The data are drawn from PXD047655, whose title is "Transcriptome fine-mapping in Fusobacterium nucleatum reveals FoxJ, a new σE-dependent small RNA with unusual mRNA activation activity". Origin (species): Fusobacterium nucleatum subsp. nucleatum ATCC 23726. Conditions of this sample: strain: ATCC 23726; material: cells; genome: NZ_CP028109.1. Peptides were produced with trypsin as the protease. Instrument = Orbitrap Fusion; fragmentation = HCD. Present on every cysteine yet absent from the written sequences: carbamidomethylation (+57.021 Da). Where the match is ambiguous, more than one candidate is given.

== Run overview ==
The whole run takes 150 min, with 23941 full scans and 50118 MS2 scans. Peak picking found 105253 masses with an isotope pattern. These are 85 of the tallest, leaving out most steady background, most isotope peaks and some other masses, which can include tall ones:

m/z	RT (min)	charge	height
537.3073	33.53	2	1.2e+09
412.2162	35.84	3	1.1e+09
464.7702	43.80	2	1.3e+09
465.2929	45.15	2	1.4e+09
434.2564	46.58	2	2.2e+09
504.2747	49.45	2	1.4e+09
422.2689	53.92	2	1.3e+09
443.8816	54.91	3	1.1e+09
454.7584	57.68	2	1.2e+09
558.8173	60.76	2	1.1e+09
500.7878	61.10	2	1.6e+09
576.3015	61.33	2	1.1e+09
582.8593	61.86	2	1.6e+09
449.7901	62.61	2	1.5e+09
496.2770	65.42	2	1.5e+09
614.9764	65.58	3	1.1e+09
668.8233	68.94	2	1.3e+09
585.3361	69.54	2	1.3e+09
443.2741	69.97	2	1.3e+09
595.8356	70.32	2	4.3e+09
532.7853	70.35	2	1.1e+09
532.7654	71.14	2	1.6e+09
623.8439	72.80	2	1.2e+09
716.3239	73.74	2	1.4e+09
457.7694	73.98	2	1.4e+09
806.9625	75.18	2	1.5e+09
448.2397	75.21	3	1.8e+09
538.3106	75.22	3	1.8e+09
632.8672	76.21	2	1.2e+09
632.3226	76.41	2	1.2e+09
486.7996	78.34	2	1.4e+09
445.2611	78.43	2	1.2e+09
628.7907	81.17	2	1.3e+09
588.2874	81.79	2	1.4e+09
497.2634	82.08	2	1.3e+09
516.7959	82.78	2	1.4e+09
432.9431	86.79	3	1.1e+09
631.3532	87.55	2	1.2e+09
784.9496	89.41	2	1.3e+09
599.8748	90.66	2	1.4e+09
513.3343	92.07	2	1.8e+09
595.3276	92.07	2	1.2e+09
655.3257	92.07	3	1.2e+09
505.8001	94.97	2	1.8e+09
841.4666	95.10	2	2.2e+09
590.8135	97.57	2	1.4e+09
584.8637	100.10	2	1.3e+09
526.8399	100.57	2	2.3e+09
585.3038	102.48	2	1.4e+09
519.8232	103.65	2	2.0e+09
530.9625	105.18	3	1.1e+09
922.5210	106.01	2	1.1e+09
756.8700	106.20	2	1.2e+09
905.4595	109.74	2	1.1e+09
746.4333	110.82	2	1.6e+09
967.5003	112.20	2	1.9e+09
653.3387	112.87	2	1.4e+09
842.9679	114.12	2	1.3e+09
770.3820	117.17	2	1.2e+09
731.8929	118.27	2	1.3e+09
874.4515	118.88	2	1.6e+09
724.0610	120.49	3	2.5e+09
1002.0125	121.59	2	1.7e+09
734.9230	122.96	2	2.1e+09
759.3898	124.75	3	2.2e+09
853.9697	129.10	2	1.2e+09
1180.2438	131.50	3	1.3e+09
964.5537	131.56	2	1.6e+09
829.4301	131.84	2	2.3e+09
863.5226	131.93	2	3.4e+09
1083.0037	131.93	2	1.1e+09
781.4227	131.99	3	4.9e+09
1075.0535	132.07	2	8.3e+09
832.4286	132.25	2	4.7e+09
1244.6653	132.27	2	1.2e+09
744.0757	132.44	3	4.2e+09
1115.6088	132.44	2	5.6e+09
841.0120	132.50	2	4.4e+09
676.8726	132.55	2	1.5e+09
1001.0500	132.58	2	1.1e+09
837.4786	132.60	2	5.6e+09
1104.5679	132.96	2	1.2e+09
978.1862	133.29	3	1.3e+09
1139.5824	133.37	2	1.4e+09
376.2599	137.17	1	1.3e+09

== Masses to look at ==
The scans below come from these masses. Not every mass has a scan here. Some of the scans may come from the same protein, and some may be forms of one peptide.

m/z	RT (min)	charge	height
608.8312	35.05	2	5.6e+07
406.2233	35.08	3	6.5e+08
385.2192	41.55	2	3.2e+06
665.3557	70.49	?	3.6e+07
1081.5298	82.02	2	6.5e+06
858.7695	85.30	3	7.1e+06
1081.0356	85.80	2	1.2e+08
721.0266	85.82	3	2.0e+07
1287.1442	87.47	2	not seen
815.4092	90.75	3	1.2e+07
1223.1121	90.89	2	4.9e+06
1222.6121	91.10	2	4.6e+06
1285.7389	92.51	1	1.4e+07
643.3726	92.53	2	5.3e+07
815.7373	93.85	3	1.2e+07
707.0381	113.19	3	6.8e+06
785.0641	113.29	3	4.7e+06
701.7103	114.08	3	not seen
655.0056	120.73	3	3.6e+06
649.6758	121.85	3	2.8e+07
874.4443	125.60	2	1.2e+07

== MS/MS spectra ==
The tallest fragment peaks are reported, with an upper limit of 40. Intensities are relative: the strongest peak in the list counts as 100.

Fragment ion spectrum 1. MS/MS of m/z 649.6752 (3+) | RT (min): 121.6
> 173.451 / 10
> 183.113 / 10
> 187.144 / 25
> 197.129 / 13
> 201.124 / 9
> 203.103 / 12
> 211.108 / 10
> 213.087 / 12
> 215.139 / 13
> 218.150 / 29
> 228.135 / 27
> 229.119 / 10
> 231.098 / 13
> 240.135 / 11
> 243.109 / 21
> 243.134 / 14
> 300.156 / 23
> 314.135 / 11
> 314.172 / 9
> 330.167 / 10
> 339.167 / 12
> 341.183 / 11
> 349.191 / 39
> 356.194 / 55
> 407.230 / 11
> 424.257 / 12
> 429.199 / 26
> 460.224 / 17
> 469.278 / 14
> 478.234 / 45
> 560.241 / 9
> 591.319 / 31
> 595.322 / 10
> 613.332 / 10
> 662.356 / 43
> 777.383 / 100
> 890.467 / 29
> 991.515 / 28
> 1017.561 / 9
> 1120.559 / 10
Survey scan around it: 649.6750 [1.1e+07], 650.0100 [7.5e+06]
Proposed sequence: LNQIGSLTETLDAIEMAK
Estimated confidence: confident
Protein: Enolase (eno, Q8RI55)
Fragment matches:
> 173.451 / 10 "unassigned"
> 183.113 / 10 "unassigned"
> 187.144 / 25 "int(LT-CO)"
> 197.129 / 13 "int(LT-H2O)"
> 201.124 / 9 "y(2)-NH3"
> 203.103 / 12 "int(TE-CO)"
> 211.108 / 10 "b(2)-NH3"
> 213.087 / 12 "int(TE-H2O)"
> 215.139 / 13 "int(LT)"
> 218.150 / 29 "y(2)"
> 228.135 / 27 "b(2)"
> 229.119 / 10 "int(LD)"
> 231.098 / 13 "int(TE)"
> 240.135 / 11 "unassigned"
> 243.109 / 21 "int(NQ)"
> 243.134 / 14 "int(IE)"
> 300.156 / 23 "int(LDA)"
> 314.135 / 11 "unassigned"
> 314.172 / 9 "int(AIE)"
> 330.167 / 10 "int(TLD)"
> 339.167 / 12 "b(3)-NH3"
> 341.183 / 11 "unassigned"
> 349.191 / 39 "y(3)"
> 356.194 / 55 "b(3)"
> 407.230 / 11 "unassigned"
> 424.257 / 12 "unassigned"
> 429.199 / 26 "int(DAIE)"
> 460.224 / 17 "y(4)-H2O"
> 469.278 / 14 "b(4)"
> 478.234 / 45 "y(4)"
> 560.241 / 9 "unassigned"
> 591.319 / 31 "y(5)"
> 595.322 / 10 "b(6)-H2O"
> 613.332 / 10 "b(6)"
> 662.356 / 43 "y(6)"
> 777.383 / 100 "y(7)"
> 890.467 / 29 "y(8)"
> 991.515 / 28 "y(9)"
> 1017.561 / 9 "unassigned"
> 1120.559 / 10 "y(10)"

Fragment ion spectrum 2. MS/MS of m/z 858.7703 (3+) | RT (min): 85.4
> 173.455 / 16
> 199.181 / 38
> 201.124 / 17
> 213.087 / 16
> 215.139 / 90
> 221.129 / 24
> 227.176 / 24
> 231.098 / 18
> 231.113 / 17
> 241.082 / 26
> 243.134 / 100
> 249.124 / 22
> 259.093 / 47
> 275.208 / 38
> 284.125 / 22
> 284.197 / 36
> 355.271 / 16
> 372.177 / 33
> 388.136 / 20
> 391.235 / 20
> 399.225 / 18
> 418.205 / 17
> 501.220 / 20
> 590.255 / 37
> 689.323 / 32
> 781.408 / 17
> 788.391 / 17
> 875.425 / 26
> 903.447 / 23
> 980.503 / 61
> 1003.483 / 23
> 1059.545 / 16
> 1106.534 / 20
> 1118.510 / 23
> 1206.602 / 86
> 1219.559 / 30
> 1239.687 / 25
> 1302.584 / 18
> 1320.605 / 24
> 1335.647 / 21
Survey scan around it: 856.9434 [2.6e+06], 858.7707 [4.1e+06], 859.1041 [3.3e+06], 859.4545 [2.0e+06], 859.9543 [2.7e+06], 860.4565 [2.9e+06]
Proposed sequence: IEEELGSVAQYN(+0.98)GRDVFYNIKK via the M+1 peak
Estimated confidence: likely
Protein: Enolase (eno, Q8RI55), if the peptide is right
Fragment matches:
> 173.455 / 16 "unassigned"
> 199.181 / 38 "unassigned"
> 201.124 / 17 "unassigned"
> 213.087 / 16 "unassigned"
> 215.139 / 90 "a(2)"
> 221.129 / 24 "unassigned"
> 227.176 / 24 "unassigned"
> 231.098 / 18 "unassigned"
> 231.113 / 17 "unassigned"
> 241.082 / 26 "unassigned"
> 243.134 / 100 "b(2)"
> 249.124 / 22 "unassigned"
> 259.093 / 47 "unassigned"
> 275.208 / 38 "y(2)"
> 284.125 / 22 "unassigned"
> 284.197 / 36 "unassigned"
> 355.271 / 16 "unassigned"
> 372.177 / 33 "b(3)"
> 388.136 / 20 "int(EEE)"
> 391.235 / 20 "unassigned"
> 399.225 / 18 "unassigned"
> 418.205 / 17 "unassigned"
> 501.220 / 20 "b(4)"
> 590.255 / 37 "unassigned"
> 689.323 / 32 "unassigned"
> 781.408 / 17 "unassigned"
> 788.391 / 17 "unassigned"
> 875.425 / 26 "unassigned"
> 903.447 / 23 "unassigned"
> 980.503 / 61 "y(17)²⁺"
> 1003.483 / 23 "unassigned"
> 1059.545 / 16 "unassigned"
> 1106.534 / 20 "unassigned"
> 1118.510 / 23 "unassigned"
> 1206.602 / 86 "unassigned"
> 1219.559 / 30 "unassigned"
> 1239.687 / 25 "y(10)"
> 1302.584 / 18 "unassigned"
> 1320.605 / 24 "unassigned"
> 1335.647 / 21 "unassigned"

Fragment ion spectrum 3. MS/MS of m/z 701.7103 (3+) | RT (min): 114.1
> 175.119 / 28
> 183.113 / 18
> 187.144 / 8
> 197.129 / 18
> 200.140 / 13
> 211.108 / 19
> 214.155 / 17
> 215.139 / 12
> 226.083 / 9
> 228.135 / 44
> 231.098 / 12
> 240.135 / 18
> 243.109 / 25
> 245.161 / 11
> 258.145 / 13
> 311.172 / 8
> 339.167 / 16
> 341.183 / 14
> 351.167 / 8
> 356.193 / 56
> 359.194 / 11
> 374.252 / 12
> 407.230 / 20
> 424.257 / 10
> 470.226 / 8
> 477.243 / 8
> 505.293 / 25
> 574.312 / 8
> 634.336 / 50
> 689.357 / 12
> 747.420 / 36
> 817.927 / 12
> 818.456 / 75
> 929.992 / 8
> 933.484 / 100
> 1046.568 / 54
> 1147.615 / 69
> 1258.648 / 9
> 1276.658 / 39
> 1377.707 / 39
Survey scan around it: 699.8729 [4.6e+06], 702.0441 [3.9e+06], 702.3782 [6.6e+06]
Compared with scan 1, the neutral mass is about 156.11 Da heavier. Shared peaks include scan 1's b(2) and b(3). Shifted by that mass: scan 1's y(2) to 374.252 (y(3) here), y(3) to 505.293 (y(4) here), y(4) to 634.336 (y(5) here), y(5) to 747.420 (y(6) here), y(6) to 818.456 (y(7) here).
Proposed sequence: LNQIGSLTETLDAIEMAKR
Estimated confidence: confident
Protein: Enolase (eno, Q8RI55)
Fragment matches:
> 175.119 / 28 "y(1)"
> 183.113 / 18 "unassigned"
> 187.144 / 8 "int(LT-CO)"
> 197.129 / 18 "int(LT-H2O)"
> 200.140 / 13 "a(2)"
> 211.108 / 19 "b(2)-NH3"
> 214.155 / 17 "unassigned"
> 215.139 / 12 "int(LT)"
> 226.083 / 9 "unassigned"
> 228.135 / 44 "b(2)"
> 231.098 / 12 "int(TE)"
> 240.135 / 18 "int(IGS-H2O)"
> 243.109 / 25 "int(NQ)"
> 245.161 / 11 "unassigned"
> 258.145 / 13 "int(IGS)"
> 311.172 / 8 "unassigned"
> 339.167 / 16 "b(3)-NH3"
> 341.183 / 14 "unassigned"
> 351.167 / 8 "unassigned"
> 356.193 / 56 "b(3)"
> 359.194 / 11 "int(GSLT)"
> 374.252 / 12 "y(3)"
> 407.230 / 20 "unassigned"
> 424.257 / 10 "unassigned"
> 470.226 / 8 "unassigned"
> 477.243 / 8 "unassigned"
> 505.293 / 25 "y(4)"
> 574.312 / 8 "y(10)²⁺"
> 634.336 / 50 "y(5)"
> 689.357 / 12 "y(12)²⁺"
> 747.420 / 36 "y(6)"
> 817.927 / 12 "y(15)²⁺"
> 818.456 / 75 "y(7)"
> 929.992 / 8 "y(17)-NH3²⁺"
> 933.484 / 100 "y(8)"
> 1046.568 / 54 "y(9)"
> 1147.615 / 69 "y(10)"
> 1258.648 / 9 "y(11)-H2O"
> 1276.658 / 39 "y(11)"
> 1377.707 / 39 "y(12)"

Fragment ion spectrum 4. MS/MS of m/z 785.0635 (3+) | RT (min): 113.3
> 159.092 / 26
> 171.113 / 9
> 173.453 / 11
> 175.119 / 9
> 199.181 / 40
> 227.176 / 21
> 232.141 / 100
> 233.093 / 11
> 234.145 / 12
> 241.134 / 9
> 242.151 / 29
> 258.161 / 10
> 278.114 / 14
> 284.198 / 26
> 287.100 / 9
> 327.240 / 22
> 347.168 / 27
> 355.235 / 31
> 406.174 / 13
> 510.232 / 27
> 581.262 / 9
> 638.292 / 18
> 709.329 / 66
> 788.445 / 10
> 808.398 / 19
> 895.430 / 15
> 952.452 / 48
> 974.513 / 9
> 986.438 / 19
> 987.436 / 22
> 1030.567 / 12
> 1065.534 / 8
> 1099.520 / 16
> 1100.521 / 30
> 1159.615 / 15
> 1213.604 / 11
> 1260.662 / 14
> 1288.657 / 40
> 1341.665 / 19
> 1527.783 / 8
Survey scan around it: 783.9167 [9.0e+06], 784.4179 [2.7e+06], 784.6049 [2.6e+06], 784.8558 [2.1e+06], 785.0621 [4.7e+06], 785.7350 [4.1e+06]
Proposed sequence: YNQLLRIEEELGSVAQYN(+0.98)GR
Estimated confidence: confident
Protein: Enolase (eno, Q8RI55)
Fragment matches:
> 159.092 / 26 "unassigned"
> 171.113 / 9 "int(LG)"
> 173.453 / 11 "unassigned"
> 175.119 / 9 "y(1)"
> 199.181 / 40 "int(LL-CO)"
> 227.176 / 21 "int(LL)"
> 232.141 / 100 "y(2)"
> 233.093 / 11 "unassigned"
> 234.145 / 12 "unassigned"
> 241.134 / 9 "unassigned"
> 242.151 / 29 "int(QL)"
> 258.161 / 10 "unassigned"
> 278.114 / 14 "b(2)"
> 284.198 / 26 "unassigned"
> 287.100 / 9 "unassigned"
> 327.240 / 22 "unassigned"
> 347.168 / 27 "y(3)"
> 355.235 / 31 "int(QLL)"
> 406.174 / 13 "b(3)"
> 510.232 / 27 "y(4)"
> 581.262 / 9 "unassigned"
> 638.292 / 18 "y(5)"
> 709.329 / 66 "y(6)"
> 788.445 / 10 "b(6)"
> 808.398 / 19 "y(7)"
> 895.430 / 15 "y(8)"
> 952.452 / 48 "y(9)"
> 974.513 / 9 "y(17)²⁺"
> 986.438 / 19 "unassigned"
> 987.436 / 22 "unassigned"
> 1030.567 / 12 "b(8)"
> 1065.534 / 8 "y(10)"
> 1099.520 / 16 "unassigned"
> 1100.521 / 30 "unassigned"
> 1159.615 / 15 "b(9)"
> 1213.604 / 11 "unassigned"
> 1260.662 / 14 "a(10)"
> 1288.657 / 40 "b(10)"
> 1341.665 / 19 "unassigned"
> 1527.783 / 8 "b(13)-H2O"

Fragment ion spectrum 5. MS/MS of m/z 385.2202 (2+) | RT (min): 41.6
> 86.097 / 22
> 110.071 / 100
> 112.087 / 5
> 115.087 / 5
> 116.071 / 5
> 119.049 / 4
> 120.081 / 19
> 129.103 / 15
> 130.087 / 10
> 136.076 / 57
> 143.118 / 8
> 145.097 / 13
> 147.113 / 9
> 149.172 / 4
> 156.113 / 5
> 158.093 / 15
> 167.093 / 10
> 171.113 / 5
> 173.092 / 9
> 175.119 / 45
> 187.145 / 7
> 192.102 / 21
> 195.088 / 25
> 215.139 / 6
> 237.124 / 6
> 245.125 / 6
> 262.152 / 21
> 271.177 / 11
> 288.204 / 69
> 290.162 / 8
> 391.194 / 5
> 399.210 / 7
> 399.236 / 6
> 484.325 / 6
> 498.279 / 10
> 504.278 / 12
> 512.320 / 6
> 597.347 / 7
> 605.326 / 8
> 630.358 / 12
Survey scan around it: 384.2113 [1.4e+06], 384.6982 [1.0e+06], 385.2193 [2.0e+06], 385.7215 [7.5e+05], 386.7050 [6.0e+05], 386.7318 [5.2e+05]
Proposed sequence: TAVVSHR
Estimated confidence: probable
Protein: Enolase (eno, Q8RI55)
Fragment matches:
> 86.097 / 22 "unassigned"
> 110.071 / 100 "H immonium"
> 112.087 / 5 "R-NH3 immonium"
> 115.087 / 5 "unassigned"
> 116.071 / 5 "unassigned"
> 119.049 / 4 "unassigned"
> 120.081 / 19 "unassigned"
> 129.103 / 15 "unassigned"
> 130.087 / 10 "unassigned"
> 136.076 / 57 "unassigned"
> 143.118 / 8 "unassigned"
> 145.097 / 13 "a(2)"
> 147.113 / 9 "unassigned"
> 149.172 / 4 "unassigned"
> 156.113 / 5 "unassigned"
> 158.093 / 15 "y(1)-NH3"
> 167.093 / 10 "unassigned"
> 171.113 / 5 "unassigned"
> 173.092 / 9 "b(2)"
> 175.119 / 45 "y(1)"
> 187.145 / 7 "unassigned"
> 192.102 / 21 "unassigned"
> 195.088 / 25 "unassigned"
> 215.139 / 6 "unassigned"
> 237.124 / 6 "unassigned"
> 245.125 / 6 "unassigned"
> 262.152 / 21 "unassigned"
> 271.177 / 11 "unassigned"
> 288.204 / 69 "unassigned"
> 290.162 / 8 "unassigned"
> 391.194 / 5 "unassigned"
> 399.210 / 7 "y(3)"
> 399.236 / 6 "unassigned"
> 484.325 / 6 "unassigned"
> 498.279 / 10 "y(4)"
> 504.278 / 12 "unassigned"
> 512.320 / 6 "unassigned"
> 597.347 / 7 "y(5)"
> 605.326 / 8 "unassigned"
> 630.358 / 12 "unassigned"

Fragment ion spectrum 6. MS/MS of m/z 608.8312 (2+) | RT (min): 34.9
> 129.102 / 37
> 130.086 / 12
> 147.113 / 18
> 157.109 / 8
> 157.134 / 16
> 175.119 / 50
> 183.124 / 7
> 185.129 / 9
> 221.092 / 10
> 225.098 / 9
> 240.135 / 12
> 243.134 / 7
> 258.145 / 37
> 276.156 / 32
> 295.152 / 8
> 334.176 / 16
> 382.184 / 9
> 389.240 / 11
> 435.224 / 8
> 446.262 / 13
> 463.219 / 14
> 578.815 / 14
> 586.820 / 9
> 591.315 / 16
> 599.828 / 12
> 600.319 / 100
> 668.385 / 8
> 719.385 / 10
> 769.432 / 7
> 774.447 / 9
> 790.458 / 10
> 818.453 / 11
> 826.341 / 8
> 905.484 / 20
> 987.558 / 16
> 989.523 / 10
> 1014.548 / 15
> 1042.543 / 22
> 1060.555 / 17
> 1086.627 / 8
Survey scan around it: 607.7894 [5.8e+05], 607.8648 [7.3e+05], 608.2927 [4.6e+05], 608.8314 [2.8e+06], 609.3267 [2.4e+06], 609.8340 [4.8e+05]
Proposed sequence: RAGYTAVVSHR
Estimated confidence: confident
Protein: Enolase (eno, Q8RI55)
Fragment matches:
> 129.102 / 37 "unassigned"
> 130.086 / 12 "unassigned"
> 147.113 / 18 "unassigned"
> 157.109 / 8 "y(1)-H2O"
> 157.134 / 16 "unassigned"
> 175.119 / 50 "y(1)"
> 183.124 / 7 "unassigned"
> 185.129 / 9 "unassigned"
> 221.092 / 10 "int(GY)"
> 225.098 / 9 "int(SH)"
> 240.135 / 12 "unassigned"
> 243.134 / 7 "unassigned"
> 258.145 / 37 "unassigned"
> 276.156 / 32 "unassigned"
> 295.152 / 8 "y(2)-NH3"
> 334.176 / 16 "unassigned"
> 382.184 / 9 "y(3)-NH3"
> 389.240 / 11 "unassigned"
> 435.224 / 8 "int(YTAV)"
> 446.262 / 13 "unassigned"
> 463.219 / 14 "unassigned"
> 578.815 / 14 "unassigned"
> 586.820 / 9 "unassigned"
> 591.315 / 16 "unassigned"
> 599.828 / 12 "prec-H2O²⁺"
> 600.319 / 100 "prec-NH3²⁺"
> 668.385 / 8 "y(6)"
> 719.385 / 10 "b(7)"
> 769.432 / 7 "y(7)"
> 774.447 / 9 "unassigned"
> 790.458 / 10 "a(8)"
> 818.453 / 11 "b(8)"
> 826.341 / 8 "unassigned"
> 905.484 / 20 "b(9)"
> 987.558 / 16 "unassigned"
> 989.523 / 10 "y(9)"
> 1014.548 / 15 "a(10)"
> 1042.543 / 22 "b(10)"
> 1060.555 / 17 "y(10)"
> 1086.627 / 8 "unassigned"

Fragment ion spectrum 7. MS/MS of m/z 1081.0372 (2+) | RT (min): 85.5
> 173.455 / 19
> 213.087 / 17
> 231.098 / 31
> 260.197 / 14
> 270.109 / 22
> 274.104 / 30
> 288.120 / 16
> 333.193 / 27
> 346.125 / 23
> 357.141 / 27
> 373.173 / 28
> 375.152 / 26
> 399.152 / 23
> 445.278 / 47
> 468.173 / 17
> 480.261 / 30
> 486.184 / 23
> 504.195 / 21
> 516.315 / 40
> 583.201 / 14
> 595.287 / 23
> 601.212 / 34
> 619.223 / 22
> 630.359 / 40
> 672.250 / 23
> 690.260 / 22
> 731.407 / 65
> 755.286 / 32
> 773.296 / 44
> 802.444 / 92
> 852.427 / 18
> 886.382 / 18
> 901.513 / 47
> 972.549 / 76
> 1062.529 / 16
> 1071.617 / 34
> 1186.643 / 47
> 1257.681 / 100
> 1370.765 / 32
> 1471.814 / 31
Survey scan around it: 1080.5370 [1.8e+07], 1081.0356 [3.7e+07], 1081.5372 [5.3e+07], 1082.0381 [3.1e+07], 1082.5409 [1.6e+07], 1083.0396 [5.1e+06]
Proposed sequence: SGETEDATIADVAVATNAGQIK
Estimated confidence: confident
Protein: Enolase (eno, Q8RI55)
Fragment matches:
> 173.455 / 19 "unassigned"
> 213.087 / 17 "int(ET-H2O)"
> 231.098 / 31 "int(ET)"
> 260.197 / 14 "y(2)"
> 270.109 / 22 "int(GET-H2O)"
> 274.104 / 30 "b(3)"
> 288.120 / 16 "int(GET)"
> 333.193 / 27 "unassigned"
> 346.125 / 23 "int(TED)"
> 357.141 / 27 "b(4)-H2O"
> 373.173 / 28 "unassigned"
> 375.152 / 26 "b(4)"
> 399.152 / 23 "unassigned"
> 445.278 / 47 "y(4)"
> 468.173 / 17 "unassigned"
> 480.261 / 30 "unassigned"
> 486.184 / 23 "b(5)-H2O"
> 504.195 / 21 "b(5)"
> 516.315 / 40 "y(5)"
> 583.201 / 14 "unassigned"
> 595.287 / 23 "unassigned"
> 601.212 / 34 "b(6)-H2O"
> 619.223 / 22 "b(6)"
> 630.359 / 40 "y(6)"
> 672.250 / 23 "b(7)-H2O"
> 690.260 / 22 "b(7)"
> 731.407 / 65 "y(7)"
> 755.286 / 32 "unassigned"
> 773.296 / 44 "b(8)-H2O"
> 802.444 / 92 "y(8)"
> 852.427 / 18 "unassigned"
> 886.382 / 18 "b(9)-H2O"
> 901.513 / 47 "y(9)"
> 972.549 / 76 "y(10)"
> 1062.529 / 16 "unassigned"
> 1071.617 / 34 "y(11)"
> 1186.643 / 47 "y(12)"
> 1257.681 / 100 "y(13)"
> 1370.765 / 32 "y(14)"
> 1471.814 / 31 "y(15)"

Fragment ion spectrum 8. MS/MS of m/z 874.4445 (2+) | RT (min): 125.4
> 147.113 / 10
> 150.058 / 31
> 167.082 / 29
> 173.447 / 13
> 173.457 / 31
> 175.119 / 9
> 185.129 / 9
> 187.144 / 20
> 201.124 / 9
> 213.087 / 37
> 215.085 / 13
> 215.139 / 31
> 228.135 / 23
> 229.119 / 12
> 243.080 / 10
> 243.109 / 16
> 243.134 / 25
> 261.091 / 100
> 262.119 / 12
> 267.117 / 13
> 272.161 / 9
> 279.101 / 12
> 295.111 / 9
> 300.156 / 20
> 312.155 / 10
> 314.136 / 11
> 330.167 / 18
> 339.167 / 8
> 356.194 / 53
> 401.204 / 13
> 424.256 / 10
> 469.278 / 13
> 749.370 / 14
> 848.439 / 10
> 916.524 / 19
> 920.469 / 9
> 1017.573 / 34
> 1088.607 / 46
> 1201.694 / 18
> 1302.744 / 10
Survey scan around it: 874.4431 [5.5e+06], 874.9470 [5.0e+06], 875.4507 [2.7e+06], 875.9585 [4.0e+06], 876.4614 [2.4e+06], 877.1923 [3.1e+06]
Compared with scan 1, the neutral mass is about 199.13 Da lighter. Recurring here: scan 1's b(2), b(3) and b(4). Moved by the same mass: that scan's y(3) to 150.058 (y(1) here), y(4) to 279.101 (y(2) here).
Proposed sequence: LNQIGSLTETLDAIEM
Estimated confidence: probable
Protein: Enolase (eno, Q8RI55)
Fragment matches:
> 147.113 / 10 "unassigned"
> 150.058 / 31 "y(1)"
> 167.082 / 29 "unassigned"
> 173.447 / 13 "unassigned"
> 173.457 / 31 "unassigned"
> 175.119 / 9 "unassigned"
> 185.129 / 9 "unassigned"
> 187.144 / 20 "unassigned"
> 201.124 / 9 "unassigned"
> 213.087 / 37 "unassigned"
> 215.085 / 13 "unassigned"
> 215.139 / 31 "unassigned"
> 228.135 / 23 "b(2)"
> 229.119 / 12 "unassigned"
> 243.080 / 10 "unassigned"
> 243.109 / 16 "unassigned"
> 243.134 / 25 "unassigned"
> 261.091 / 100 "y(2)-H2O"
> 262.119 / 12 "unassigned"
> 267.117 / 13 "unassigned"
> 272.161 / 9 "unassigned"
> 279.101 / 12 "y(2)"
> 295.111 / 9 "unassigned"
> 300.156 / 20 "int(LDA)"
> 312.155 / 10 "int(TLD-H2O)"
> 314.136 / 11 "unassigned"
> 330.167 / 18 "int(TLD)"
> 339.167 / 8 "b(3)-NH3"
> 356.194 / 53 "b(3)"
> 401.204 / 13 "int(TLDA)"
> 424.256 / 10 "unassigned"
> 469.278 / 13 "b(4)"
> 749.370 / 14 "unassigned"
> 848.439 / 10 "unassigned"
> 916.524 / 19 "unassigned"
> 920.469 / 9 "unassigned"
> 1017.573 / 34 "unassigned"
> 1088.607 / 46 "unassigned"
> 1201.694 / 18 "unassigned"
> 1302.744 / 10 "unassigned"

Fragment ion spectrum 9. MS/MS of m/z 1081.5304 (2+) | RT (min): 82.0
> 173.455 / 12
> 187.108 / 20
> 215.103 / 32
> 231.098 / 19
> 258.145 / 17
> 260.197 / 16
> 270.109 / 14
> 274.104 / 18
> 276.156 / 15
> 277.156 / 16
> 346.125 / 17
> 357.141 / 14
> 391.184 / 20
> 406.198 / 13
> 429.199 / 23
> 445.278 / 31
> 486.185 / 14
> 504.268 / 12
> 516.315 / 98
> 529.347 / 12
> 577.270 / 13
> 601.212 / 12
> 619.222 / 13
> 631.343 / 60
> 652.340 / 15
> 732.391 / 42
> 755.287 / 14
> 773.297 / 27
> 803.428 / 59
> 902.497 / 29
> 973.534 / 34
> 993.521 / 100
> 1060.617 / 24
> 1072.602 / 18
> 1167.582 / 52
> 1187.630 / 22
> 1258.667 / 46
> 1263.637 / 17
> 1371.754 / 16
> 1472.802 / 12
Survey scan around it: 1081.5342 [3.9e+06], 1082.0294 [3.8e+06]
Against scan 7, this peptide measures about 0.99 Da heavier. The peaks in common include that scan's b(3), b(6), y(2), y(4) and y(5). Moved by the same mass: scan 7's y(6) to 631.343, y(7) to 732.391, y(8) to 803.428, y(9) to 902.497, y(10) to 973.534.
Proposed sequence: SGETEDATIADVAVATN(+0.98)AGQIK
Estimated confidence: confident
Protein: Enolase (eno, Q8RI55)
Fragment matches:
> 173.455 / 12 "unassigned"
> 187.108 / 20 "int(DV-CO)"
> 215.103 / 32 "int(DV)"
> 231.098 / 19 "int(ET)"
> 258.145 / 17 "unassigned"
> 260.197 / 16 "y(2)"
> 270.109 / 14 "unassigned"
> 274.104 / 18 "b(3)"
> 276.156 / 15 "unassigned"
> 277.156 / 16 "unassigned"
> 346.125 / 17 "int(TED)"
> 357.141 / 14 "b(4)-H2O"
> 391.184 / 20 "unassigned"
> 406.198 / 13 "unassigned"
> 429.199 / 23 "unassigned"
> 445.278 / 31 "y(4)"
> 486.185 / 14 "b(5)-H2O"
> 504.268 / 12 "unassigned"
> 516.315 / 98 "y(5)"
> 529.347 / 12 "unassigned"
> 577.270 / 13 "unassigned"
> 601.212 / 12 "b(6)-H2O"
> 619.222 / 13 "b(6)"
> 631.343 / 60 "y(6)"
> 652.340 / 15 "unassigned"
> 732.391 / 42 "y(7)"
> 755.287 / 14 "unassigned"
> 773.297 / 27 "b(8)-H2O"
> 803.428 / 59 "y(8)"
> 902.497 / 29 "y(9)"
> 973.534 / 34 "y(10)"
> 993.521 / 100 "unassigned"
> 1060.617 / 24 "unassigned"
> 1072.602 / 18 "y(11)"
> 1167.582 / 52 "unassigned"
> 1187.630 / 22 "y(12)"
> 1258.667 / 46 "y(13)"
> 1263.637 / 17 "unassigned"
> 1371.754 / 16 "y(14)"
> 1472.802 / 12 "y(15)"

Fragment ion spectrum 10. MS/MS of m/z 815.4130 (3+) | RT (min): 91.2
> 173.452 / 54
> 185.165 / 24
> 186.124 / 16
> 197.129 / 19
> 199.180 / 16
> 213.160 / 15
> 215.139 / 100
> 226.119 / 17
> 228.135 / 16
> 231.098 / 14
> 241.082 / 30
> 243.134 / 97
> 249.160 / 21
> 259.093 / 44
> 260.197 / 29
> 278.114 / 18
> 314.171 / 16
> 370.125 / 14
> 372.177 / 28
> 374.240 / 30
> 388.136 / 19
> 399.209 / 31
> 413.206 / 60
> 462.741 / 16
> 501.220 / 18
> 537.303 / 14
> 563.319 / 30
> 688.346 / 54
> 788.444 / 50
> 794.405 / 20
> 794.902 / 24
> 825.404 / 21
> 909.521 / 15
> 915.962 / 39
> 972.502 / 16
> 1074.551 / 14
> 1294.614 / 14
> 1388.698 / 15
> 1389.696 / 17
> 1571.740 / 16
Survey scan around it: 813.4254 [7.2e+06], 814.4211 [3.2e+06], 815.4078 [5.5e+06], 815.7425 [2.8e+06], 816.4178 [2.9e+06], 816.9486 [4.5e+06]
Proposed sequence: IEEELGSVAQYNGRDVFYNIK
Estimated confidence: probable
Protein: Enolase (eno, Q8RI55)
Fragment matches:
> 173.452 / 54 "unassigned"
> 185.165 / 24 "unassigned"
> 186.124 / 16 "unassigned"
> 197.129 / 19 "unassigned"
> 199.180 / 16 "unassigned"
> 213.160 / 15 "unassigned"
> 215.139 / 100 "a(2)"
> 226.119 / 17 "unassigned"
> 228.135 / 16 "unassigned"
> 231.098 / 14 "unassigned"
> 241.082 / 30 "unassigned"
> 243.134 / 97 "b(2)"
> 249.160 / 21 "unassigned"
> 259.093 / 44 "unassigned"
> 260.197 / 29 "y(2)"
> 278.114 / 18 "unassigned"
> 314.171 / 16 "unassigned"
> 370.125 / 14 "int(EEE-H2O)"
> 372.177 / 28 "b(3)"
> 374.240 / 30 "y(3)"
> 388.136 / 19 "int(EEE)"
> 399.209 / 31 "unassigned"
> 413.206 / 60 "unassigned"
> 462.741 / 16 "unassigned"
> 501.220 / 18 "b(4)"
> 537.303 / 14 "y(4)"
> 563.319 / 30 "unassigned"
> 688.346 / 54 "unassigned"
> 788.444 / 50 "unassigned"
> 794.405 / 20 "y(13)²⁺"
> 794.902 / 24 "y(13)²⁺ 13C"
> 825.404 / 21 "unassigned"
> 909.521 / 15 "unassigned"
> 915.962 / 39 "y(16)²⁺"
> 972.502 / 16 "y(17)²⁺"
> 1074.551 / 14 "unassigned"
> 1294.614 / 14 "unassigned"
> 1388.698 / 15 "y(11)"
> 1389.696 / 17 "y(11) 13C"
> 1571.740 / 16 "unassigned"

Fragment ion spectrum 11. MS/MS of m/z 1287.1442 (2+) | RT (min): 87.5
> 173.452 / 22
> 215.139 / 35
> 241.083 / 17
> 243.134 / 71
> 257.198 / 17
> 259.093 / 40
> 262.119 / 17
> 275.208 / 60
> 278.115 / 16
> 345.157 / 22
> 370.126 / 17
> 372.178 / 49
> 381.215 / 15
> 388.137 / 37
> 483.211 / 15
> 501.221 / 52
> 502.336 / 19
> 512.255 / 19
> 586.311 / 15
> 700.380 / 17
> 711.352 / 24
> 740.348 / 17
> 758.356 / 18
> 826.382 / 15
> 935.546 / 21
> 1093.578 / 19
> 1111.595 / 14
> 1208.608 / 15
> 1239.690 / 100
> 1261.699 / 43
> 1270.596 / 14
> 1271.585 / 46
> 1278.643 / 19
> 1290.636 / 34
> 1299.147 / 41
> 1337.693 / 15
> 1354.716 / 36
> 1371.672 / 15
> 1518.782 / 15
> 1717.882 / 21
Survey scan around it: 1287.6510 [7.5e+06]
Compared with scan 10, this peptide measures about 129.06 Da heavier. Recurring here: that scan's b(2), b(3) and b(4).
Proposed sequence: IEEELGSVAQYN(+0.98)GRDVFYNIKK
Estimated confidence: probable
Protein: Enolase (eno, Q8RI55)
Fragment matches:
> 173.452 / 22 "unassigned"
> 215.139 / 35 "a(2)"
> 241.083 / 17 "int(EE-H2O)"
> 243.134 / 71 "b(2)"
> 257.198 / 17 "y(2)-H2O"
> 259.093 / 40 "int(EE)"
> 262.119 / 17 "unassigned"
> 275.208 / 60 "y(2)"
> 278.115 / 16 "int(YN)"
> 345.157 / 22 "unassigned"
> 370.126 / 17 "int(EEE-H2O)"
> 372.178 / 49 "b(3)"
> 381.215 / 15 "unassigned"
> 388.137 / 37 "int(EEE)"
> 483.211 / 15 "b(4)-H2O"
> 501.221 / 52 "b(4)"
> 502.336 / 19 "y(4)"
> 512.255 / 19 "unassigned"
> 586.311 / 15 "unassigned"
> 700.380 / 17 "unassigned"
> 711.352 / 24 "unassigned"
> 740.348 / 17 "b(7)-H2O"
> 758.356 / 18 "b(7)"
> 826.382 / 15 "unassigned"
> 935.546 / 21 "unassigned"
> 1093.578 / 19 "unassigned"
> 1111.595 / 14 "unassigned"
> 1208.608 / 15 "unassigned"
> 1239.690 / 100 "y(10)"
> 1261.699 / 43 "unassigned"
> 1270.596 / 14 "unassigned"
> 1271.585 / 46 "unassigned"
> 1278.643 / 19 "prec-NH3²⁺"
> 1290.636 / 34 "unassigned"
> 1299.147 / 41 "unassigned"
> 1337.693 / 15 "y(11)-NH3"
> 1354.716 / 36 "y(11)"
> 1371.672 / 15 "unassigned"
> 1518.782 / 15 "unassigned"
> 1717.882 / 21 "unassigned"

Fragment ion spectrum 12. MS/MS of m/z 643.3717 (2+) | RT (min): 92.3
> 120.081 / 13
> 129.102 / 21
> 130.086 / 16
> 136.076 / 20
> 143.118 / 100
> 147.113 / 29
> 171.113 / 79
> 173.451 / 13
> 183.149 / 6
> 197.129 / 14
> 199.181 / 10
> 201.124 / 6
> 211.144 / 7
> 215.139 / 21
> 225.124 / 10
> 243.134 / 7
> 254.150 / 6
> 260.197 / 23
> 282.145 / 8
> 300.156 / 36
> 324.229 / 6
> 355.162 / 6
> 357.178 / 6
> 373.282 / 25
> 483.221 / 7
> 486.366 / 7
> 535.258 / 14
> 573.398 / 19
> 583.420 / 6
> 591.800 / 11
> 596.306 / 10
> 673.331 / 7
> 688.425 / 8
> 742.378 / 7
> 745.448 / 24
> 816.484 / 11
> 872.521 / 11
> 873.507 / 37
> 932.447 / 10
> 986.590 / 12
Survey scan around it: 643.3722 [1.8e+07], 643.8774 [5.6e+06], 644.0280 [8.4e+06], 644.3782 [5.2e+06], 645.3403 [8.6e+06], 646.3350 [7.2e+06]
Proposed sequence: GIELGAGN(+0.98)SILIK
Estimated confidence: confident
Protein: Enolase (eno, Q8RI55)
Fragment matches:
> 120.081 / 13 "unassigned"
> 129.102 / 21 "y(1)-H2O"
> 130.086 / 16 "y(1)-NH3"
> 136.076 / 20 "unassigned"
> 143.118 / 100 "a(2)"
> 147.113 / 29 "y(1)"
> 171.113 / 79 "b(2)"
> 173.451 / 13 "unassigned"
> 183.149 / 6 "unassigned"
> 197.129 / 14 "unassigned"
> 199.181 / 10 "unassigned"
> 201.124 / 6 "int(SI)"
> 211.144 / 7 "unassigned"
> 215.139 / 21 "int(IE-CO)"
> 225.124 / 10 "int(IE-H2O)"
> 243.134 / 7 "int(IE)"
> 254.150 / 6 "unassigned"
> 260.197 / 23 "y(2)"
> 282.145 / 8 "b(3)-H2O"
> 300.156 / 36 "b(3)"
> 324.229 / 6 "unassigned"
> 355.162 / 6 "unassigned"
> 357.178 / 6 "unassigned"
> 373.282 / 25 "y(3)"
> 483.221 / 7 "unassigned"
> 486.366 / 7 "y(4)"
> 535.258 / 14 "unassigned"
> 573.398 / 19 "y(5)"
> 583.420 / 6 "unassigned"
> 591.800 / 11 "unassigned"
> 596.306 / 10 "unassigned"
> 673.331 / 7 "unassigned"
> 688.425 / 8 "y(6)"
> 742.378 / 7 "unassigned"
> 745.448 / 24 "y(7)"
> 816.484 / 11 "y(8)"
> 872.521 / 11 "unassigned"
> 873.507 / 37 "y(9)"
> 932.447 / 10 "unassigned"
> 986.590 / 12 "y(10)"

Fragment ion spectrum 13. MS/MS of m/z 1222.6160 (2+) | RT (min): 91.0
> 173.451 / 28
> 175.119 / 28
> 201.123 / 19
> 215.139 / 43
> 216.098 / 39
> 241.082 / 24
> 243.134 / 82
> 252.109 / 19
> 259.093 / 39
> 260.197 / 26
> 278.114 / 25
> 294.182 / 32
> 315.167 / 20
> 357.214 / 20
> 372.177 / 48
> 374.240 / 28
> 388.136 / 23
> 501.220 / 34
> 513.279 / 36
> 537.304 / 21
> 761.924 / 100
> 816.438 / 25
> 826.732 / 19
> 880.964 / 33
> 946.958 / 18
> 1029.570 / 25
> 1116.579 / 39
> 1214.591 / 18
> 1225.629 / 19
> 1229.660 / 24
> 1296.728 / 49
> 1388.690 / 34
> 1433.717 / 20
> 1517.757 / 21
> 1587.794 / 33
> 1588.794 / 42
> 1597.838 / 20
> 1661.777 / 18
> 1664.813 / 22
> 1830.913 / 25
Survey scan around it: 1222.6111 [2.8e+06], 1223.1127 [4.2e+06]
Same neutral mass as scan 10, in a different charge state and at about the same time. The peaks in common include that scan's b(2), b(3), b(4), y(2), y(3), y(4) and y(11).
Proposed sequence: IEEELGSVAQYNGRDVFYNIK
Estimated confidence: probable
Protein: Enolase (eno, Q8RI55)
Fragment matches:
> 173.451 / 28 "unassigned"
> 175.119 / 28 "unassigned"
> 201.123 / 19 "unassigned"
> 215.139 / 43 "a(2)"
> 216.098 / 39 "unassigned"
> 241.082 / 24 "unassigned"
> 243.134 / 82 "b(2)"
> 252.109 / 19 "unassigned"
> 259.093 / 39 "unassigned"
> 260.197 / 26 "y(2)"
> 278.114 / 25 "unassigned"
> 294.182 / 32 "unassigned"
> 315.167 / 20 "int(GSVA)"
> 357.214 / 20 "y(3)-NH3"
> 372.177 / 48 "b(3)"
> 374.240 / 28 "y(3)"
> 388.136 / 23 "int(EEE)"
> 501.220 / 34 "b(4)"
> 513.279 / 36 "unassigned"
> 537.304 / 21 "y(4)"
> 761.924 / 100 "unassigned"
> 816.438 / 25 "unassigned"
> 826.732 / 19 "unassigned"
> 880.964 / 33 "unassigned"
> 946.958 / 18 "unassigned"
> 1029.570 / 25 "unassigned"
> 1116.579 / 39 "unassigned"
> 1214.591 / 18 "unassigned"
> 1225.629 / 19 "y(10)"
> 1229.660 / 24 "unassigned"
> 1296.728 / 49 "unassigned"
> 1388.690 / 34 "y(11)"
> 1433.717 / 20 "unassigned"
> 1517.757 / 21 "unassigned"
> 1587.794 / 33 "y(13)"
> 1588.794 / 42 "y(13) 13C"
> 1597.838 / 20 "unassigned"
> 1661.777 / 18 "b(15)"
> 1664.813 / 22 "unassigned"
> 1830.913 / 25 "y(16)"

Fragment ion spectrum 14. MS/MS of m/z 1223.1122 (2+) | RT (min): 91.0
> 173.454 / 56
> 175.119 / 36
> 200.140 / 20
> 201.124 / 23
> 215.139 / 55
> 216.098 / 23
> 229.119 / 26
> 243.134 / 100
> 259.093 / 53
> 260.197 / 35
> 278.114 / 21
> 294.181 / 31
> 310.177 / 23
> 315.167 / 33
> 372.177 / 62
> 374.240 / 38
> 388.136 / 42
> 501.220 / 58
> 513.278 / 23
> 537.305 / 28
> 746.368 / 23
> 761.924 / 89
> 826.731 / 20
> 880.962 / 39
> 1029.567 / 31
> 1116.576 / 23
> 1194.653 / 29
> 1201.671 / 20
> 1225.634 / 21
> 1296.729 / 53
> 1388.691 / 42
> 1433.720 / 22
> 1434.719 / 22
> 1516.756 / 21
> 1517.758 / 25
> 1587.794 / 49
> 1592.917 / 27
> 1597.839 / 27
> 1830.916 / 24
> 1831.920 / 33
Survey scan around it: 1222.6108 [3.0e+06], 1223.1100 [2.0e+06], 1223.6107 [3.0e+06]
Proposed sequence: IEEELGSVAQYNGRDVFYNIK via the M+1 peak
Estimated confidence: confident
Protein: Enolase (eno, Q8RI55)
Fragment matches:
> 173.454 / 56 "unassigned"
> 175.119 / 36 "unassigned"
> 200.140 / 20 "unassigned"
> 201.124 / 23 "unassigned"
> 215.139 / 55 "a(2)"
> 216.098 / 23 "unassigned"
> 229.119 / 26 "unassigned"
> 243.134 / 100 "b(2)"
> 259.093 / 53 "unassigned"
> 260.197 / 35 "y(2)"
> 278.114 / 21 "unassigned"
> 294.181 / 31 "unassigned"
> 310.177 / 23 "unassigned"
> 315.167 / 33 "int(GSVA)"
> 372.177 / 62 "b(3)"
> 374.240 / 38 "y(3)"
> 388.136 / 42 "int(EEE)"
> 501.220 / 58 "b(4)"
> 513.278 / 23 "unassigned"
> 537.305 / 28 "y(4)"
> 746.368 / 23 "unassigned"
> 761.924 / 89 "unassigned"
> 826.731 / 20 "unassigned"
> 880.962 / 39 "unassigned"
> 1029.567 / 31 "unassigned"
> 1116.576 / 23 "unassigned"
> 1194.653 / 29 "unassigned"
> 1201.671 / 20 "unassigned"
> 1225.634 / 21 "y(10)"
> 1296.729 / 53 "unassigned"
> 1388.691 / 42 "y(11)"
> 1433.720 / 22 "unassigned"
> 1434.719 / 22 "unassigned"
> 1516.756 / 21 "y(12)"
> 1517.758 / 25 "y(12) 13C"
> 1587.794 / 49 "y(13)"
> 1592.917 / 27 "unassigned"
> 1597.839 / 27 "unassigned"
> 1830.916 / 24 "y(16)"
> 1831.920 / 33 "y(16) 13C"

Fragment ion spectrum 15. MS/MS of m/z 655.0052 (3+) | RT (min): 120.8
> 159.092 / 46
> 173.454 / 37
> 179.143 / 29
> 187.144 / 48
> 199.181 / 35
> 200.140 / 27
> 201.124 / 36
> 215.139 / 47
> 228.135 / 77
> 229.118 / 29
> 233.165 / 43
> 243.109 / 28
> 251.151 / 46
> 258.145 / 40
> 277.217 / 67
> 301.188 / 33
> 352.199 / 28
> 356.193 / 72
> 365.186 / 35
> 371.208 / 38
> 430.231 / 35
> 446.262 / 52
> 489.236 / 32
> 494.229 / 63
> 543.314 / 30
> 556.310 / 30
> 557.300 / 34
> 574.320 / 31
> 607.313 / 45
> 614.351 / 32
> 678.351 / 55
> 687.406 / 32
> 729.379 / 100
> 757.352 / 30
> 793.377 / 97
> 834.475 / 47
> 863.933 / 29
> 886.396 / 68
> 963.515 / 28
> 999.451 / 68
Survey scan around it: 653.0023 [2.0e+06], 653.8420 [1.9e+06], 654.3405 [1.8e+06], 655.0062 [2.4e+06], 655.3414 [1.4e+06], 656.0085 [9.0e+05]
Against scan 1, this peptide measures about 15.99 Da heavier. The peaks in common include that scan's b(2) and b(3). Shifted by that mass: that scan's y(3) to 365.186, y(4) to 494.229, y(5) to 607.313, y(6) to 678.351, y(7) to 793.377.
Proposed sequence: LNQIGSLTETLDAIEM(+15.99)AK
Estimated confidence: probable
Protein: Enolase (eno, Q8RI55)
Fragment matches:
> 159.092 / 46 "unassigned"
> 173.454 / 37 "unassigned"
> 179.143 / 29 "unassigned"
> 187.144 / 48 "unassigned"
> 199.181 / 35 "unassigned"
> 200.140 / 27 "a(2)"
> 201.124 / 36 "y(2)-NH3"
> 215.139 / 47 "unassigned"
> 228.135 / 77 "b(2)"
> 229.118 / 29 "unassigned"
> 233.165 / 43 "unassigned"
> 243.109 / 28 "unassigned"
> 251.151 / 46 "unassigned"
> 258.145 / 40 "int(IGS)"
> 277.217 / 67 "unassigned"
> 301.188 / 33 "y(3)-CH4SO"
> 352.199 / 28 "unassigned"
> 356.193 / 72 "b(3)"
> 365.186 / 35 "y(3)"
> 371.208 / 38 "unassigned"
> 430.231 / 35 "y(4)-CH4SO"
> 446.262 / 52 "unassigned"
> 489.236 / 32 "unassigned"
> 494.229 / 63 "y(4)"
> 543.314 / 30 "y(5)-CH4SO"
> 556.310 / 30 "unassigned"
> 557.300 / 34 "unassigned"
> 574.320 / 31 "unassigned"
> 607.313 / 45 "y(5)"
> 614.351 / 32 "y(6)-CH4SO"
> 678.351 / 55 "y(6)"
> 687.406 / 32 "unassigned"
> 729.379 / 100 "y(7)-CH4SO"
> 757.352 / 30 "unassigned"
> 793.377 / 97 "y(7)"
> 834.475 / 47 "unassigned"
> 863.933 / 29 "unassigned"
> 886.396 / 68 "unassigned"
> 963.515 / 28 "unassigned"
> 999.451 / 68 "unassigned"
Apparently also in the isolation window: LHTFEEEIEFIQGLEK, 3+, precursor 654.67. Ions: 251.151 is b(2), 352.199 is b(3), 446.262 is y(4), 574.320 is y(5), 687.406 is y(6), 757.352 is b(6), 834.475 is y(7), 886.396 is b(7), 963.515 is y(8)

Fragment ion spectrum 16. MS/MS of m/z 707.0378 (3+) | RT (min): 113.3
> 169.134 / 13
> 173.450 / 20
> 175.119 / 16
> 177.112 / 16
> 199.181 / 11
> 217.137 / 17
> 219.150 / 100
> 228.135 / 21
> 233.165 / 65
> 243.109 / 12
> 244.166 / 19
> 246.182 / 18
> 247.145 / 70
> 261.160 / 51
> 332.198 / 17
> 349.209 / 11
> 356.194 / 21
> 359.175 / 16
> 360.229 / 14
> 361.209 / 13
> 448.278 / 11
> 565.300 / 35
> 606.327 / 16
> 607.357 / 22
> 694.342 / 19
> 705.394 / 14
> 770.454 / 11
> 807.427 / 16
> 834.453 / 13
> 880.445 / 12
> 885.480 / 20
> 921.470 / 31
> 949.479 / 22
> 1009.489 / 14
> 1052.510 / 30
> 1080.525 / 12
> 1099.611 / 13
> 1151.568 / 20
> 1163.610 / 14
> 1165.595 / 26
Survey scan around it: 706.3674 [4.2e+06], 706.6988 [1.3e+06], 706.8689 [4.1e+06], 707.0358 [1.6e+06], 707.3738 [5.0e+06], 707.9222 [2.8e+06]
Relative to scan 3, this peptide measures about 15.98 Da heavier. Recurring here: that scan's b(2), b(3) and y(1). Shifted by that mass: that scan's y(7) to 834.453, y(8) to 949.479, y(10) to 1163.610.
Proposed sequence: LNQIGSLTETLDAIEM(+15.99)AKR
Estimated confidence: probable
Protein: Enolase (eno, Q8RI55)
Fragment matches:
> 169.134 / 13 "unassigned"
> 173.450 / 20 "unassigned"
> 175.119 / 16 "y(1)"
> 177.112 / 16 "unassigned"
> 199.181 / 11 "unassigned"
> 217.137 / 17 "unassigned"
> 219.150 / 100 "unassigned"
> 228.135 / 21 "b(2)"
> 233.165 / 65 "unassigned"
> 243.109 / 12 "unassigned"
> 244.166 / 19 "unassigned"
> 246.182 / 18 "unassigned"
> 247.145 / 70 "unassigned"
> 261.160 / 51 "unassigned"
> 332.198 / 17 "unassigned"
> 349.209 / 11 "unassigned"
> 356.194 / 21 "b(3)"
> 359.175 / 16 "unassigned"
> 360.229 / 14 "unassigned"
> 361.209 / 13 "unassigned"
> 448.278 / 11 "unassigned"
> 565.300 / 35 "unassigned"
> 606.327 / 16 "unassigned"
> 607.357 / 22 "unassigned"
> 694.342 / 19 "unassigned"
> 705.394 / 14 "unassigned"
> 770.454 / 11 "y(7)-CH4SO"
> 807.427 / 16 "unassigned"
> 834.453 / 13 "y(7)"
> 880.445 / 12 "unassigned"
> 885.480 / 20 "y(8)-CH4SO"
> 921.470 / 31 "unassigned"
> 949.479 / 22 "y(8)"
> 1009.489 / 14 "unassigned"
> 1052.510 / 30 "unassigned"
> 1080.525 / 12 "unassigned"
> 1099.611 / 13 "y(10)-CH4SO"
> 1151.568 / 20 "unassigned"
> 1163.610 / 14 "y(10)"
> 1165.595 / 26 "unassigned"
Apparently also in the isolation window: LFAAETAMEVTTK, 2+, precursor 706.36. Ions: 261.160 is b(2), 332.198 is b(3), 349.209 is y(3), 448.278 is y(4), 880.445 is y(8), 1009.489 is y(9), 1080.525 is y(10), 1151.568 is y(11)

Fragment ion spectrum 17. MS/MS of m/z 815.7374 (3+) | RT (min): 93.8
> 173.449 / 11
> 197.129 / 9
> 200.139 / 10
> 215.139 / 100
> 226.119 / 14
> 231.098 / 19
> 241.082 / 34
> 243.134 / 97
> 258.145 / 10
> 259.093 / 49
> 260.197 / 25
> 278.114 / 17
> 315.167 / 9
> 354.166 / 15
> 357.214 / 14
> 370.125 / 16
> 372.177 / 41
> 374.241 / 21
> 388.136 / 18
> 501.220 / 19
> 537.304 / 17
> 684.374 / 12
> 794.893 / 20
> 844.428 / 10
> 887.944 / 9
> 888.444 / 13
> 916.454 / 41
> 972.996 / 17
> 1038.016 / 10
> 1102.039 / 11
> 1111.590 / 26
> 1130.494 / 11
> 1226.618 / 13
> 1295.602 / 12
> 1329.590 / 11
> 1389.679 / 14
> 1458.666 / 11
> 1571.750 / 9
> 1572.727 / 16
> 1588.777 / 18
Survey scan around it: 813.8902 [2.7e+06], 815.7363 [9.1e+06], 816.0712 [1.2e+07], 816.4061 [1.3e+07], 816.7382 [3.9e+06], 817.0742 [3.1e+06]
Compared with scan 13, the neutral mass is about 0.97 Da heavier. Recurring here: that scan's b(2), b(3), b(4), y(2), y(3) and y(4). Moved by the same mass: scan 13's y(10) to 1226.618, y(11) to 1389.679, y(13) to 1588.777.
Proposed sequence: IEEELGSVAQYN(+0.98)GRDVFYNIK
Estimated confidence: confident
Protein: Enolase (eno, Q8RI55)
Fragment matches:
> 173.449 / 11 "unassigned"
> 197.129 / 9 "unassigned"
> 200.139 / 10 "unassigned"
> 215.139 / 100 "a(2)"
> 226.119 / 14 "unassigned"
> 231.098 / 19 "int(EE-CO)"
> 241.082 / 34 "int(EE-H2O)"
> 243.134 / 97 "b(2)"
> 258.145 / 10 "int(LGS)"
> 259.093 / 49 "int(EE)"
> 260.197 / 25 "y(2)"
> 278.114 / 17 "int(YN)"
> 315.167 / 9 "int(GSVA)"
> 354.166 / 15 "b(3)-H2O"
> 357.214 / 14 "y(3)-NH3"
> 370.125 / 16 "int(EEE-H2O)"
> 372.177 / 41 "b(3)"
> 374.241 / 21 "y(3)"
> 388.136 / 18 "int(EEE)"
> 501.220 / 19 "b(4)"
> 537.304 / 17 "y(4)"
> 684.374 / 12 "y(5)"
> 794.893 / 20 "y(13)²⁺"
> 844.428 / 10 "y(14)²⁺"
> 887.944 / 9 "y(15)²⁺"
> 888.444 / 13 "y(15)²⁺ 13C"
> 916.454 / 41 "y(16)²⁺"
> 972.996 / 17 "y(17)²⁺"
> 1038.016 / 10 "unassigned"
> 1102.039 / 11 "y(19)²⁺"
> 1111.590 / 26 "y(9)"
> 1130.494 / 11 "unassigned"
> 1226.618 / 13 "y(10)"
> 1295.602 / 12 "unassigned"
> 1329.590 / 11 "unassigned"
> 1389.679 / 14 "y(11)"
> 1458.666 / 11 "unassigned"
> 1571.750 / 9 "y(13)-NH3"
> 1572.727 / 16 "unassigned"
> 1588.777 / 18 "y(13)"

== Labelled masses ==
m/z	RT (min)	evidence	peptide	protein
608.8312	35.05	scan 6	RAGYTAVVSHR	eno
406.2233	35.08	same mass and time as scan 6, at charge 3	RAGYTAVVSHR	eno
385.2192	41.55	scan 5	TAVVSHR	eno
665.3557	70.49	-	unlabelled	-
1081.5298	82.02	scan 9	SGETEDATIADVAVATN(+0.98)AGQIK	eno
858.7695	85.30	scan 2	IEEELGSVAQYN(+0.98)GRDVFYNIKK via the M+1 peak (uncertain)	eno, if the peptide is right
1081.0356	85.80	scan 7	SGETEDATIADVAVATNAGQIK	eno
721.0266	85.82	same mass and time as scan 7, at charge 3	SGETEDATIADVAVATNAGQIK	eno
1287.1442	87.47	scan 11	IEEELGSVAQYN(+0.98)GRDVFYNIKK	eno
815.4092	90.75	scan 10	IEEELGSVAQYNGRDVFYNIK	eno
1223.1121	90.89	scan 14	IEEELGSVAQYNGRDVFYNIK via the M+1 peak	eno
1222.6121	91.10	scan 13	IEEELGSVAQYNGRDVFYNIK	eno
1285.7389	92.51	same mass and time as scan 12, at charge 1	GIELGAGN(+0.98)SILIK	eno
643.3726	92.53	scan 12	GIELGAGN(+0.98)SILIK	eno
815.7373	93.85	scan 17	IEEELGSVAQYN(+0.98)GRDVFYNIK	eno
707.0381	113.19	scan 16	LNQIGSLTETLDAIEM(+15.99)AKR	eno
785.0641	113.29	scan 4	YNQLLRIEEELGSVAQYN(+0.98)GR	eno
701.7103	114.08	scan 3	LNQIGSLTETLDAIEMAKR	eno
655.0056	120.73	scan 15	LNQIGSLTETLDAIEM(+15.99)AK	eno
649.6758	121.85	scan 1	LNQIGSLTETLDAIEMAK	eno
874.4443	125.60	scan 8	LNQIGSLTETLDAIEM	eno

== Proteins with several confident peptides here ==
- Scans 1, 3, 4, 5, 6, 7, 8, 9, 10, 11, 12, 13, 14, 15, 16 and 17: 10 peptides of Enolase (eno, Q8RI55). These scans cover residues 331-394 and 407-434 of its 434 residues. Scan 2 may belong here too.